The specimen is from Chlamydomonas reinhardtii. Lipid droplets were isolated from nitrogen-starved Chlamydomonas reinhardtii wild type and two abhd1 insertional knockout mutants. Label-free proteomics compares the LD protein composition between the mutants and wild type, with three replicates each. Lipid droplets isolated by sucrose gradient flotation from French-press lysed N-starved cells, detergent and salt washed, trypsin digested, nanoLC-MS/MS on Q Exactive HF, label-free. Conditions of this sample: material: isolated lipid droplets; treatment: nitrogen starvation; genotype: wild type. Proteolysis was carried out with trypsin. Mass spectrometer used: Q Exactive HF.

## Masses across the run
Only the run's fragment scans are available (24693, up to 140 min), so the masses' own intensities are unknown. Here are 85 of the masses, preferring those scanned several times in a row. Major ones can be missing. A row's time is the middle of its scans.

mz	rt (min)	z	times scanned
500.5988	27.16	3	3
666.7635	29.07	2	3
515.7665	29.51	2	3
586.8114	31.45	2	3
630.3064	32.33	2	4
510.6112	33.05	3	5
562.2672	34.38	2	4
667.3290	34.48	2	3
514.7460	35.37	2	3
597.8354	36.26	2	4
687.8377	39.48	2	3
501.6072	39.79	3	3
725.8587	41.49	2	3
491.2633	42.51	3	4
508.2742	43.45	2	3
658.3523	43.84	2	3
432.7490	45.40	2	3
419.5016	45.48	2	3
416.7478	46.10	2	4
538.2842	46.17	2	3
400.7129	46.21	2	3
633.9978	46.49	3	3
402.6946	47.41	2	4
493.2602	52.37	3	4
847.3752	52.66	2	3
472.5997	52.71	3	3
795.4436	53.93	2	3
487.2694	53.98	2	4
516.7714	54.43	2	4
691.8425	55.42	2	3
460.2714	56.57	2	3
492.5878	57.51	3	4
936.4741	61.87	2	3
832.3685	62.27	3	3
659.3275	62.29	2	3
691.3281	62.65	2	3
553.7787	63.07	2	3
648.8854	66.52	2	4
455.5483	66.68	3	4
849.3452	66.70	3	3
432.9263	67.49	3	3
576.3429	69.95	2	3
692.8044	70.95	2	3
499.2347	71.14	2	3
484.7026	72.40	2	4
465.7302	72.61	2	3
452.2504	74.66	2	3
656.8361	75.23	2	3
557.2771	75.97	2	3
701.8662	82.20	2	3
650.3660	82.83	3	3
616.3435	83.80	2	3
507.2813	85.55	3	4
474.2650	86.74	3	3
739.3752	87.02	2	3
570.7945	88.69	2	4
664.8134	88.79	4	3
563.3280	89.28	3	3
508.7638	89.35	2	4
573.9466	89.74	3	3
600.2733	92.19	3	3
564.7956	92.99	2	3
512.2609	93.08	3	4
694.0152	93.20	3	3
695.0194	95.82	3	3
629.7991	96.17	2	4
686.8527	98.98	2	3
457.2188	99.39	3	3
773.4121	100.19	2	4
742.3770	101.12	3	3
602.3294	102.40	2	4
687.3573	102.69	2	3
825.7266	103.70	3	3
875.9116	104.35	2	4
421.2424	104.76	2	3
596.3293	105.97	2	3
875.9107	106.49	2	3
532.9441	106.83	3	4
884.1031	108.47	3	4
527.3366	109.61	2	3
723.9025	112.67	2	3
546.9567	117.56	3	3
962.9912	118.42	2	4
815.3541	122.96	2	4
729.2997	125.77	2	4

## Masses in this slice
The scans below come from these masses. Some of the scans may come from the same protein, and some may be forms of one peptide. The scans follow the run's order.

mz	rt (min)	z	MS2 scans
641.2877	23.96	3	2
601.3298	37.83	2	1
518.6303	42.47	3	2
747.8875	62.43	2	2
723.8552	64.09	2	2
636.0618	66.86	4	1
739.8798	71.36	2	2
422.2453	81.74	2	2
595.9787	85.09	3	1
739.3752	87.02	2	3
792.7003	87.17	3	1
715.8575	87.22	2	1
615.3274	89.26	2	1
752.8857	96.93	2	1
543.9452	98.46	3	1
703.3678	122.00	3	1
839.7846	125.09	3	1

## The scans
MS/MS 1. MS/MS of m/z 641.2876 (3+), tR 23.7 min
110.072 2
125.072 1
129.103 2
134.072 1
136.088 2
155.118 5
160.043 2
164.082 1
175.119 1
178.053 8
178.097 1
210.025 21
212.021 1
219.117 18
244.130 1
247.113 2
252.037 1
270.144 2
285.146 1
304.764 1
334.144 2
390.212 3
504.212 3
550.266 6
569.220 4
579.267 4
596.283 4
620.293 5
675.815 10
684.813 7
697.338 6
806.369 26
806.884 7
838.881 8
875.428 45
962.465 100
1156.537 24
Call: M(+15.99)VSGVEM(+15.99)GHSGSNGGLTNR
How sure: 90%
Source protein: protein-S-isoprenylcysteine alpha-carbonyl methylesterase (CHLRE_02g119050v5, A0A2K3E3N0)
Annotation:
m/z 110.072: imm H
m/z 175.119: y1
m/z 219.117: a2
m/z 244.130: VSG internal
m/z 247.113: b2
m/z 270.144: b3-CH4SO
m/z 334.144: b3
m/z 390.212: y3
m/z 550.266: y11(2+)
m/z 875.428: y9
m/z 962.465: y10
m/z 1156.537: y12

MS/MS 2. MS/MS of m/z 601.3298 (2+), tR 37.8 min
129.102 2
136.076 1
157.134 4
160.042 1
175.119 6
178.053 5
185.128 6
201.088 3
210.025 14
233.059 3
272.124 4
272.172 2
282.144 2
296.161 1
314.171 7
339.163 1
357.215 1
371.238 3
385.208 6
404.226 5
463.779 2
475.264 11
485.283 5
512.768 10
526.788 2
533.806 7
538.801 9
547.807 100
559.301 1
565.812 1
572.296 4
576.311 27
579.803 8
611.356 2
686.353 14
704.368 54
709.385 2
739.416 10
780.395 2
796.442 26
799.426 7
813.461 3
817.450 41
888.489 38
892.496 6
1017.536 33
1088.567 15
Call: LAEALQTAGATR
How sure: 99%
Source protein: protein-S-isoprenylcysteine alpha-carbonyl methylesterase (CHLRE_02g119050v5, A0A2K3E3N0)
Annotation:
m/z 157.134: a2
m/z 175.119: y1
m/z 185.128: b2
m/z 201.088: AE internal
m/z 272.124: AEA internal
m/z 296.161: b3-H2O
m/z 314.171: b3
m/z 357.215: a4
m/z 385.208: b4
m/z 404.226: y4
m/z 475.264: y5
m/z 576.311: y6
m/z 686.353: y7-H2O
m/z 704.368: y7
m/z 709.385: b7-H2O
m/z 817.450: y8
m/z 888.489: y9
m/z 1017.536: y10
m/z 1088.567: y11

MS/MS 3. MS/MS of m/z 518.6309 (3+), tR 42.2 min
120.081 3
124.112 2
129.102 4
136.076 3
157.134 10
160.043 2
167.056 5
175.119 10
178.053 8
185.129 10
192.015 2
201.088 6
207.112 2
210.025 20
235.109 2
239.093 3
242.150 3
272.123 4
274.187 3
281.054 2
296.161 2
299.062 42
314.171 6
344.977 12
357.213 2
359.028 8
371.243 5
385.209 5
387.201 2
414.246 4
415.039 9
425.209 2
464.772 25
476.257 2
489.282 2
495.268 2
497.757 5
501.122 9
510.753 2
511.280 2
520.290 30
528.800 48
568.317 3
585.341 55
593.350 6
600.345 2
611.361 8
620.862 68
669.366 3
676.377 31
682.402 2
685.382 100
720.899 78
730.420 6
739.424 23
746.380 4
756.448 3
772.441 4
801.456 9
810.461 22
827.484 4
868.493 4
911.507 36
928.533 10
Relative to scan 2, this peptide measures about 352.23 Da heavier. Recurring here: that scan's b2, b3, b4 and y1. Moved by the same mass: that scan's y4 to 756.448 (y7 here), y5 to 827.484 (y8 here), y6 to 928.533 (y9 here).
Call: LAEALQTAGATRPVR
How sure: 99%
Source protein: protein-S-isoprenylcysteine alpha-carbonyl methylesterase (CHLRE_02g119050v5, A0A2K3E3N0)
Annotation:
m/z 157.134: a2
m/z 175.119: y1
m/z 185.129: b2
m/z 201.088: AE internal
m/z 242.150: LQ internal
m/z 272.123: AEA internal
m/z 274.187: y2
m/z 296.161: b3-H2O
m/z 314.171: b3
m/z 357.213: a4
m/z 371.243: y3
m/z 385.209: b4
m/z 414.246: y8(2+)
m/z 464.772: y9(2+)
m/z 520.290: y10-NH3(2+)
m/z 528.800: y10(2+)
m/z 585.341: y11(2+)
m/z 611.361: y5-NH3
m/z 620.862: y12(2+)
m/z 676.377: y13-H2O(2+)
m/z 682.402: y6-NH3
m/z 685.382: y13(2+)
m/z 720.899: y14(2+)
m/z 739.424: y7-NH3
m/z 756.448: y7
m/z 810.461: y8-NH3
m/z 827.484: y8
m/z 911.507: y9-NH3
m/z 928.533: y9

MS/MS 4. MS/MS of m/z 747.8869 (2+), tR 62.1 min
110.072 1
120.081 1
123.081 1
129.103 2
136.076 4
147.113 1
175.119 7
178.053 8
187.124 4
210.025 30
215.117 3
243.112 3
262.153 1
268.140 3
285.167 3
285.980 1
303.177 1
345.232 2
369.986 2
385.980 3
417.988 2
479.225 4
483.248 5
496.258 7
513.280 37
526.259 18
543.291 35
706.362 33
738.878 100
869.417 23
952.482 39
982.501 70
Call: QRLDLYYPPSSR
How sure: 99%
Source protein: protein-S-isoprenylcysteine alpha-carbonyl methylesterase (CHLRE_02g119050v5, A0A2K3E3N0)
Annotation:
m/z 136.076: imm Y
m/z 175.119: y1
m/z 262.153: y2
m/z 268.140: b2-NH3
m/z 285.167: b2
m/z 496.258: b4-NH3
m/z 513.280: b4
m/z 526.259: y5-NH3
m/z 543.291: y5
m/z 706.362: y6
m/z 738.878: prec-H2O(2+)
m/z 869.417: y7
m/z 952.482: b7
m/z 982.501: y8

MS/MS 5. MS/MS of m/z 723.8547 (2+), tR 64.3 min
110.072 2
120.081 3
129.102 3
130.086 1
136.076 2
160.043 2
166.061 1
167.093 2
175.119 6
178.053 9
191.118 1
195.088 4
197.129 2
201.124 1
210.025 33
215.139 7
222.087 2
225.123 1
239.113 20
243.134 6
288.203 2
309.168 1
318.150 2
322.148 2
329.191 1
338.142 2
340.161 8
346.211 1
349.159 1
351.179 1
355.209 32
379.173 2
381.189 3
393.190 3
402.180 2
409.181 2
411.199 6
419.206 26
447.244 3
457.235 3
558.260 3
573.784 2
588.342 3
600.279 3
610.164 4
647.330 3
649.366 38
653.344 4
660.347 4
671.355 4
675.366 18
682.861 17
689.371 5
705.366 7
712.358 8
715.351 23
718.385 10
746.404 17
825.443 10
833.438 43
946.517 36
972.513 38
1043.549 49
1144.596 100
Call: THTAFLLEDPM(+15.99)R
How sure: 99%
Source protein: protein-S-isoprenylcysteine alpha-carbonyl methylesterase (CHLRE_02g119050v5, A0A2K3E3N0)
Annotation:
m/z 110.072: imm H
m/z 120.081: imm F
m/z 175.119: y1
m/z 239.113: b2
m/z 322.148: y2
m/z 340.161: b3
m/z 355.209: y3-CH4SO
m/z 393.190: b4-H2O
m/z 402.180: y3-NH3
m/z 411.199: b4
m/z 419.206: y3
m/z 457.235: b8(2+)
m/z 558.260: b5
m/z 653.344: b6-H2O
m/z 671.355: b6
m/z 712.358: y6-CH4SO
m/z 715.351: prec-NH3(2+)
m/z 825.443: y7-CH4SO
m/z 972.513: y8-CH4SO
m/z 1043.549: y9-CH4SO
m/z 1144.596: y10-CH4SO

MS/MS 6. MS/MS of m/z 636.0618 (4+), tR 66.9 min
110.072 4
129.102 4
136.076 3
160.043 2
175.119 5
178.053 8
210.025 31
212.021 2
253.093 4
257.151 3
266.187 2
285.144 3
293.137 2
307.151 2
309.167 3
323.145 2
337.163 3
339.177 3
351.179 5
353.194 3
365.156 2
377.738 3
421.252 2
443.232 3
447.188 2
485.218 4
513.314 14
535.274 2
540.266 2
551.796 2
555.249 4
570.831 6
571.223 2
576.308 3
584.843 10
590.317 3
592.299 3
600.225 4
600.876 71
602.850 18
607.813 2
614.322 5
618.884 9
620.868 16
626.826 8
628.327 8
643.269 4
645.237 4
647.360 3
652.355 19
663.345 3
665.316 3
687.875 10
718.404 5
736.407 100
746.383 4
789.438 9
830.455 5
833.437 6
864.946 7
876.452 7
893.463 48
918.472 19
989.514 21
Call: HDASGC(+57.02)KGGAEPAYDALSPLAAARR
How sure: 90%
Source protein: protein-S-isoprenylcysteine alpha-carbonyl methylesterase (CHLRE_02g119050v5, A0A2K3E3N0)
Annotation:
m/z 110.072: imm H
m/z 136.076: imm Y
m/z 175.119: y1
m/z 253.093: b2
m/z 377.738: y7(2+)
m/z 421.252: y8(2+)
m/z 447.188: PAYD internal
m/z 513.314: y10(2+)
m/z 570.831: y11(2+)
m/z 652.355: y12(2+)
m/z 687.875: y13(2+)
m/z 736.407: y14(2+)
m/z 864.946: y17(2+)
m/z 893.463: y18(2+)

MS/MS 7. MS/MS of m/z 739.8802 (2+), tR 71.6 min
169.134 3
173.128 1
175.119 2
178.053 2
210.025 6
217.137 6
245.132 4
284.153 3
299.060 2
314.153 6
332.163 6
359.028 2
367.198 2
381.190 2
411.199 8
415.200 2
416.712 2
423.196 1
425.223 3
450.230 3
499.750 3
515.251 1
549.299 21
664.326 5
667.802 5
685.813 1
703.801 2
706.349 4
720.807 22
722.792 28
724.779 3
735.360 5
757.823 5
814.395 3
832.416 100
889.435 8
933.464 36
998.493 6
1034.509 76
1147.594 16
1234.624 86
Call: IMSLTTPADVSSTR
How sure: 99%
Source protein: protein-S-isoprenylcysteine alpha-carbonyl methylesterase (CHLRE_02g119050v5, A0A2K3E3N0)
Annotation:
m/z 175.119: y1
m/z 217.137: a2
m/z 245.132: b2
m/z 314.153: b3-H2O
m/z 332.163: b3
m/z 416.712: y8(2+)
m/z 450.230: y4
m/z 549.299: y5
m/z 664.326: y6
m/z 735.360: y7
m/z 832.416: y8
m/z 933.464: y9
m/z 1034.509: y10
m/z 1147.594: y11
m/z 1234.624: y12

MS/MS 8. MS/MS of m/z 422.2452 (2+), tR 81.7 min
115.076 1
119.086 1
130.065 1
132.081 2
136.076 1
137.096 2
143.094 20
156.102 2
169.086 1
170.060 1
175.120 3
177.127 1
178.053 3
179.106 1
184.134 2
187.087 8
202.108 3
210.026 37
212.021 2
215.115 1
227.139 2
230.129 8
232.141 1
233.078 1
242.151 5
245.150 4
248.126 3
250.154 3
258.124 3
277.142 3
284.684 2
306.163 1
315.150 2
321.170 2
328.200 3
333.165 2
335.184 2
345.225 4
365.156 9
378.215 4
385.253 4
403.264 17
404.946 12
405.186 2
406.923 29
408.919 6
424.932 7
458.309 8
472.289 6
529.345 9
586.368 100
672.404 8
Call: AWGALLGR
How sure: 99%
Source protein: protein-S-isoprenylcysteine alpha-carbonyl methylesterase (CHLRE_02g119050v5, A0A2K3E3N0)
Annotation:
m/z 175.120: y1
m/z 215.115: y2-NH3
m/z 230.129: a2
m/z 232.141: y2
m/z 242.151: GAL internal
m/z 258.124: b2
m/z 328.200: y3-NH3
m/z 345.225: y3
m/z 378.215: y7-NH3(2+)
m/z 458.309: y4
m/z 529.345: y5
m/z 586.368: y6

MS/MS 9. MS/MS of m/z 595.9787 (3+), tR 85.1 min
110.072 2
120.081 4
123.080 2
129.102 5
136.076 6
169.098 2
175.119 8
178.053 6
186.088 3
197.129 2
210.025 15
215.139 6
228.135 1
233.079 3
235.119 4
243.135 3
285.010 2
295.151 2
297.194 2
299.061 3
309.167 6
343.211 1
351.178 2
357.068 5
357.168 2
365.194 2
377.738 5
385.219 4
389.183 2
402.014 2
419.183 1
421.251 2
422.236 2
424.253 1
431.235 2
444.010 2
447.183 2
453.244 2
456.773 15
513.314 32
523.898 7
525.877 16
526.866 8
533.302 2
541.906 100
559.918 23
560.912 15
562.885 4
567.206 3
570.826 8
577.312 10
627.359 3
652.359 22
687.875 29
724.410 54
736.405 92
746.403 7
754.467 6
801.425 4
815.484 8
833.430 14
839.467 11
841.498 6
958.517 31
Against scan 6, the neutral mass is about 755.30 Da lighter. The peaks in common include that scan's y1, y7(2+), y8(2+), y10(2+), y11(2+), y12(2+), y13(2+) and y14(2+).
Call: GGAEPAYDALSPLAAARR
How sure: 99%
Source protein: protein-S-isoprenylcysteine alpha-carbonyl methylesterase (CHLRE_02g119050v5, A0A2K3E3N0)
Annotation:
m/z 136.076: imm Y
m/z 175.119: y1
m/z 186.088: b3
m/z 377.738: y7(2+)
m/z 421.251: y8(2+)
m/z 424.253: PLAAA internal
m/z 513.314: y10(2+)
m/z 570.826: y11(2+)
m/z 652.359: y12(2+)
m/z 687.875: y13(2+)
m/z 736.405: y14(2+)
m/z 754.467: y7
m/z 841.498: y8
Looks chimeric with: LDLKPGAGSFAAGAVAPHPGINPAR/4 at m/z 596.83, with y3 343.211, y6 627.359, y7 724.410, b9 839.467, y9 958.517

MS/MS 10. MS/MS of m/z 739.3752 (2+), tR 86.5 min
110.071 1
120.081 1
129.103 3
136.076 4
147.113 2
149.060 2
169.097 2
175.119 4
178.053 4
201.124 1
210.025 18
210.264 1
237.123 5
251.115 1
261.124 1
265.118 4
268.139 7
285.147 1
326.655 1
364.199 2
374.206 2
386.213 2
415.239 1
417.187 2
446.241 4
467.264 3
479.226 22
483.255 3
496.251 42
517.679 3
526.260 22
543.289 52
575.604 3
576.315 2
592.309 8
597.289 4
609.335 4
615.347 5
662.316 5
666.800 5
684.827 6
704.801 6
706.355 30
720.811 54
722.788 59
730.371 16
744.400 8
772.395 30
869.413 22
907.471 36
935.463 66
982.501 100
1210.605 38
Relative to scan 4, the neutral mass is about 17.02 Da lighter. Recurring here: scan 4's y1, y5, y6, y7 and y8. Shifted by that mass: scan 4's b2 to 268.139, b4 to 496.251, b7 to 935.463.
Call: (-17.03)-QRLDLYYPPSSR
How sure: 99%
Source protein: protein-S-isoprenylcysteine alpha-carbonyl methylesterase (CHLRE_02g119050v5, A0A2K3E3N0)
Annotation:
m/z 136.076: imm Y
m/z 175.119: y1
m/z 251.115: b2-NH3
m/z 261.124: YP internal
m/z 268.139: b2
m/z 364.199: b3-NH3
m/z 446.241: y4
m/z 479.226: b4-NH3
m/z 496.251: b4
m/z 526.260: y5-NH3
m/z 543.289: y5
m/z 592.309: b5-NH3
m/z 597.289: y10-NH3(2+)
m/z 609.335: b5
m/z 706.355: y6
m/z 730.371: prec-H2O(2+)
m/z 744.400: a6
m/z 772.395: b6
m/z 869.413: y7
m/z 907.471: a7
m/z 935.463: b7
m/z 982.501: y8
m/z 1210.605: y10

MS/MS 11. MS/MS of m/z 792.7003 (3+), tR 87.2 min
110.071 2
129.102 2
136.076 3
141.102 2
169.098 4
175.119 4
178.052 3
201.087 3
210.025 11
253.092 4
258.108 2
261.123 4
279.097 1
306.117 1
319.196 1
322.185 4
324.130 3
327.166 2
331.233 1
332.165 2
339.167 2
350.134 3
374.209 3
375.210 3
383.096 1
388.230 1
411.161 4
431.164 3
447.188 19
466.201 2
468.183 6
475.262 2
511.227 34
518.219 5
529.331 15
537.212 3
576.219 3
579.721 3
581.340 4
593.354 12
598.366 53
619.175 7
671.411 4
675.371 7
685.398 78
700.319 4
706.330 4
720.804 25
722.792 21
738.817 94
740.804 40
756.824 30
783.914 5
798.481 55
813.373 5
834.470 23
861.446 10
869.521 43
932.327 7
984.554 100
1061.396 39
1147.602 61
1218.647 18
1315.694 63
Call: HDASGC(+47.98)KGGAEPAYDALSPLAAAR
How sure: 90%
Source protein: protein-S-isoprenylcysteine alpha-carbonyl methylesterase (CHLRE_02g119050v5, A0A2K3E3N0)
Annotation:
m/z 110.071: imm H
m/z 136.076: imm Y
m/z 141.102: PA-CO internal
m/z 169.098: PA internal
m/z 175.119: y1
m/z 201.087: AE internal
m/z 253.092: b2
m/z 258.108: GAE internal
m/z 279.097: YD internal
m/z 306.117: b3-H2O
m/z 324.130: b3
m/z 350.134: AYD internal
m/z 388.230: y4
m/z 411.161: b4
m/z 431.164: b9(2+)
m/z 447.188: PAYD internal
m/z 468.183: b5
m/z 579.721: b12(2+)
m/z 581.340: y6-NH3
m/z 598.366: y6
m/z 619.175: b6
m/z 685.398: y7
m/z 798.481: y8
m/z 869.521: y9
m/z 984.554: y10
m/z 1061.396: b11
m/z 1147.602: y11
m/z 1218.647: y12
m/z 1315.694: y13

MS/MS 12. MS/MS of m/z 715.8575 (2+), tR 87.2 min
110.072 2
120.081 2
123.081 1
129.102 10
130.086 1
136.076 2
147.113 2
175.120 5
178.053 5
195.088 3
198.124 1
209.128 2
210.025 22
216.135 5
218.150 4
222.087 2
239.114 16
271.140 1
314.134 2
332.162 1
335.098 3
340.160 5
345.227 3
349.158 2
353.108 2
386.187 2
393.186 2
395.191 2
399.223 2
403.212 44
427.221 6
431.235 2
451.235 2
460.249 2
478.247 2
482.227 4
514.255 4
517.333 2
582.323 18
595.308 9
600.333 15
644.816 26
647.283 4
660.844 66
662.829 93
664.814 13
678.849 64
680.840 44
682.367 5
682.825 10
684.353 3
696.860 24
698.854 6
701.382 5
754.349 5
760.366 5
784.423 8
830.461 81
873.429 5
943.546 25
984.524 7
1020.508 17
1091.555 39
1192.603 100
Compared with scan 5, the neutral mass is about 15.99 Da lighter. The peaks in common include scan 5's b2, b3 and y1. Moved by the same mass: that scan's y3 to 403.212.
Call: THTAFLLEDPMR
How sure: 99%
Source protein: protein-S-isoprenylcysteine alpha-carbonyl methylesterase (CHLRE_02g119050v5, A0A2K3E3N0)
Annotation:
m/z 110.072: imm H
m/z 120.081: imm F
m/z 175.120: y1
m/z 239.114: b2
m/z 340.160: b3
m/z 386.187: y3-NH3
m/z 393.186: b4-H2O
m/z 403.212: y3
m/z 647.283: y5
m/z 760.366: y6
m/z 1020.508: y8
m/z 1091.555: y9
m/z 1192.603: y10

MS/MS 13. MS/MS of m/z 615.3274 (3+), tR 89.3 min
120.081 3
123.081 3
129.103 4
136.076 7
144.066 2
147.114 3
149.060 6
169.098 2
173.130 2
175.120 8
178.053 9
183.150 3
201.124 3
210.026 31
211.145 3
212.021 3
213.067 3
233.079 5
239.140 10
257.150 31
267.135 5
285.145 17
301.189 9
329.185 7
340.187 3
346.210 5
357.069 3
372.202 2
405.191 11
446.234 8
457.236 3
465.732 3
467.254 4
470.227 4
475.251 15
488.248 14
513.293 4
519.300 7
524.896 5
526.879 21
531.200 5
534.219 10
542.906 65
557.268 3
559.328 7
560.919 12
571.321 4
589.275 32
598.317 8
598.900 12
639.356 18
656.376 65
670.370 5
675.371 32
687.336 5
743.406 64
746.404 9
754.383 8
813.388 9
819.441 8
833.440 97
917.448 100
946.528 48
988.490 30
Call: GGTRVPAYDALSPLEAAR
How sure: 99%
Source protein: a variant or close relative of protein-S-isoprenylcysteine alpha-carbonyl methylesterase (CHLRE_02g119050v5, A0A2K3E3N0)
Annotation:
m/z 136.076: imm Y
m/z 175.120: y1
m/z 340.187: PLE internal
m/z 372.202: b4
m/z 446.234: y4
m/z 559.328: y5
m/z 639.356: b7
m/z 656.376: y6
m/z 743.406: y7
m/z 917.448: b9
m/z 988.490: b10

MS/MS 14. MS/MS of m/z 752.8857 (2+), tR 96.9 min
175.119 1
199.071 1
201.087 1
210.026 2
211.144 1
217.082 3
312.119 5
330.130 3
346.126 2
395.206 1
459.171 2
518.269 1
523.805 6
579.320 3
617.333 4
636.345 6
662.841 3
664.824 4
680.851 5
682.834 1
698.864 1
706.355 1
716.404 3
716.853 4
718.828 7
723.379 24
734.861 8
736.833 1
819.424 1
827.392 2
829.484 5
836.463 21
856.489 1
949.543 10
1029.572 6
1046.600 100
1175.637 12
Call: (+42.01)-ASEEPLLSGFKER
How sure: 99%
Source protein: Nitroreductase domain-containing protein (CHLRE_10g457100v5, A0A2K3DBM0)
Annotation:
m/z 175.119: y1
m/z 199.071: SE-H2O internal
m/z 201.087: b2
m/z 211.144: PL internal
m/z 217.082: SE internal
m/z 312.119: b3-H2O
m/z 330.130: b3
m/z 346.126: SEE internal
m/z 459.171: b4
m/z 523.805: y9(2+)
m/z 579.320: y4
m/z 636.345: y5
m/z 706.355: y6-NH3
m/z 723.379: y6
m/z 836.463: y7
m/z 949.543: y8
m/z 1029.572: y9-NH3
m/z 1046.600: y9
m/z 1175.637: y10

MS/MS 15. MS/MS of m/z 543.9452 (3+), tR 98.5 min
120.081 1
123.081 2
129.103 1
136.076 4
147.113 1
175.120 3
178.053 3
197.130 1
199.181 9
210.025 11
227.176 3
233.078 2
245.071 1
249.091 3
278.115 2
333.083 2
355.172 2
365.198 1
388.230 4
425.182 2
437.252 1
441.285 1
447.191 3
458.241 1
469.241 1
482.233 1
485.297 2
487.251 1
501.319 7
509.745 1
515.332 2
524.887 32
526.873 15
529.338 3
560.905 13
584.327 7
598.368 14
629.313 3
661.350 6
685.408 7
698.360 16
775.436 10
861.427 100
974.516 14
Compared with scan 9, the neutral mass is about 156.10 Da lighter. Recurring here: that scan's y1. Shifted by that mass: scan 9's y7 to 598.368 (y6 here), y8 to 685.408 (y7 here).
Call: GGAEPAYDALSPLAAAR
How sure: 90%
Source protein: protein-S-isoprenylcysteine alpha-carbonyl methylesterase (CHLRE_02g119050v5, A0A2K3E3N0)
Annotation:
m/z 136.076: imm Y
m/z 175.120: y1
m/z 388.230: y4
m/z 501.319: y5
m/z 598.368: y6
m/z 685.408: y7

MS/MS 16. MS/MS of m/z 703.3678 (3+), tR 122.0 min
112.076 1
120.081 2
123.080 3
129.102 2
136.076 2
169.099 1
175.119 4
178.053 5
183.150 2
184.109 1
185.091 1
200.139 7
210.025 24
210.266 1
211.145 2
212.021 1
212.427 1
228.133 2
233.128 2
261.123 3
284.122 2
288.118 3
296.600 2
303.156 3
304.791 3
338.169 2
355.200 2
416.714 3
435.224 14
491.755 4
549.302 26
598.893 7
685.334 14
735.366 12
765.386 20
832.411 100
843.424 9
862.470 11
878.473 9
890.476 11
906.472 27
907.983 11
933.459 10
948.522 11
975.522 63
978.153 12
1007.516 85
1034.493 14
Call: NLLDRIM(+15.99)SLTTPADVSSTR with an M+2 precursor
How sure: 90%
Source protein: protein-S-isoprenylcysteine alpha-carbonyl methylesterase (CHLRE_02g119050v5, A0A2K3E3N0)
Annotation:
m/z 175.119: y1
m/z 200.139: a2
m/z 228.133: b2
m/z 284.122: PAD internal
m/z 416.714: y8(2+)
m/z 549.302: y5
m/z 735.366: y7
m/z 832.411: y8
m/z 933.459: y9
m/z 1034.493: y10

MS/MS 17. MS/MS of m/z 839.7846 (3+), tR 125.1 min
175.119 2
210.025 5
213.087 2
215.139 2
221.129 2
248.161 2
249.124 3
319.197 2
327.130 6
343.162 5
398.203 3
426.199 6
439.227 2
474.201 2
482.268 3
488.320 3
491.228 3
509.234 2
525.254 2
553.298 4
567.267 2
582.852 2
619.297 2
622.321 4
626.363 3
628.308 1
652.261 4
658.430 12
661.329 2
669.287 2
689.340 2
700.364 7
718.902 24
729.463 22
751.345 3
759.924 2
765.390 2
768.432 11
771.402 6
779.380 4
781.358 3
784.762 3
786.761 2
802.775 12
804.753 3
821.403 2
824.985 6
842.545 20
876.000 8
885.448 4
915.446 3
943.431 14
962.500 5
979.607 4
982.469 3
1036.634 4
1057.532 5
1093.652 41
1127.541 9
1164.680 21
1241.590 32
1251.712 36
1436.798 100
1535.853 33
Call: LGGDPDNVTLVGQSAGGHLAGLSLLR
How sure: 99%
Source protein: protein-S-isoprenylcysteine alpha-carbonyl methylesterase (CHLRE_02g119050v5, A0A2K3E3N0)
Annotation:
m/z 175.119: y1
m/z 213.087: DP internal
m/z 215.139: TL internal
m/z 327.130: PDN internal
m/z 343.162: b4
m/z 426.199: PDNV internal
m/z 488.320: y4
m/z 582.852: y12(2+)
m/z 626.363: y13(2+)
m/z 652.261: b7-NH3
m/z 658.430: y6
m/z 669.287: b7
m/z 718.902: y15(2+)
m/z 729.463: y7
m/z 759.924: y16-NH3(2+)
m/z 768.432: y16(2+)
m/z 824.985: y17(2+)
m/z 842.545: y8
m/z 979.607: y9
m/z 982.469: b10
m/z 1036.634: y10
m/z 1093.652: y11
m/z 1164.680: y12
m/z 1251.712: y13
m/z 1436.798: y15
m/z 1535.853: y16

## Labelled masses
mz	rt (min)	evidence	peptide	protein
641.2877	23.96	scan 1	M(+15.99)VSGVEM(+15.99)GHSGSNGGLTNR	protein-S-isoprenylcysteine alpha-carbonyl methylesterase (A0A2K3E3N0)
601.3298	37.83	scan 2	LAEALQTAGATR	protein-S-isoprenylcysteine alpha-carbonyl methylesterase (A0A2K3E3N0)
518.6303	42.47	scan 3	LAEALQTAGATRPVR	protein-S-isoprenylcysteine alpha-carbonyl methylesterase (A0A2K3E3N0)
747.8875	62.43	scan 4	QRLDLYYPPSSR	protein-S-isoprenylcysteine alpha-carbonyl methylesterase (A0A2K3E3N0)
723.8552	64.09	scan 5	THTAFLLEDPM(+15.99)R	protein-S-isoprenylcysteine alpha-carbonyl methylesterase (A0A2K3E3N0)
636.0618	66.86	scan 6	HDASGC(+57.02)KGGAEPAYDALSPLAAARR	protein-S-isoprenylcysteine alpha-carbonyl methylesterase (A0A2K3E3N0)
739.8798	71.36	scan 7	IMSLTTPADVSSTR	protein-S-isoprenylcysteine alpha-carbonyl methylesterase (A0A2K3E3N0)
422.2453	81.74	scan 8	AWGALLGR	protein-S-isoprenylcysteine alpha-carbonyl methylesterase (A0A2K3E3N0)
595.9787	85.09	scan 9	GGAEPAYDALSPLAAARR	protein-S-isoprenylcysteine alpha-carbonyl methylesterase (A0A2K3E3N0)
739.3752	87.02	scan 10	(-17.03)-QRLDLYYPPSSR	protein-S-isoprenylcysteine alpha-carbonyl methylesterase (A0A2K3E3N0)
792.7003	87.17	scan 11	HDASGC(+47.98)KGGAEPAYDALSPLAAAR	protein-S-isoprenylcysteine alpha-carbonyl methylesterase (A0A2K3E3N0)
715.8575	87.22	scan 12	THTAFLLEDPMR	protein-S-isoprenylcysteine alpha-carbonyl methylesterase (A0A2K3E3N0)
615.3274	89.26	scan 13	GGTRVPAYDALSPLEAAR	a variant or close relative of protein-S-isoprenylcysteine alpha-carbonyl methylesterase (A0A2K3E3N0)
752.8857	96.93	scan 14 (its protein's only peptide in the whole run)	(+42.01)-ASEEPLLSGFKER	Nitroreductase domain-containing protein (A0A2K3DBM0) (rests on one peptide)
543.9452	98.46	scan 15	GGAEPAYDALSPLAAAR	protein-S-isoprenylcysteine alpha-carbonyl methylesterase (A0A2K3E3N0)
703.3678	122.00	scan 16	NLLDRIM(+15.99)SLTTPADVSSTR with an M+2 precursor	protein-S-isoprenylcysteine alpha-carbonyl methylesterase (A0A2K3E3N0)
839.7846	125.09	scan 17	LGGDPDNVTLVGQSAGGHLAGLSLLR	protein-S-isoprenylcysteine alpha-carbonyl methylesterase (A0A2K3E3N0)

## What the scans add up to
- Scans 1, 2, 3, 4, 5, 6, 7, 8, 9, 10, 11, 12, 13, 15, 16 and 17: 14 peptides of protein-S-isoprenylcysteine alpha-carbonyl methylesterase (CHLRE_02g119050v5, A0A2K3E3N0) or of its close relatives.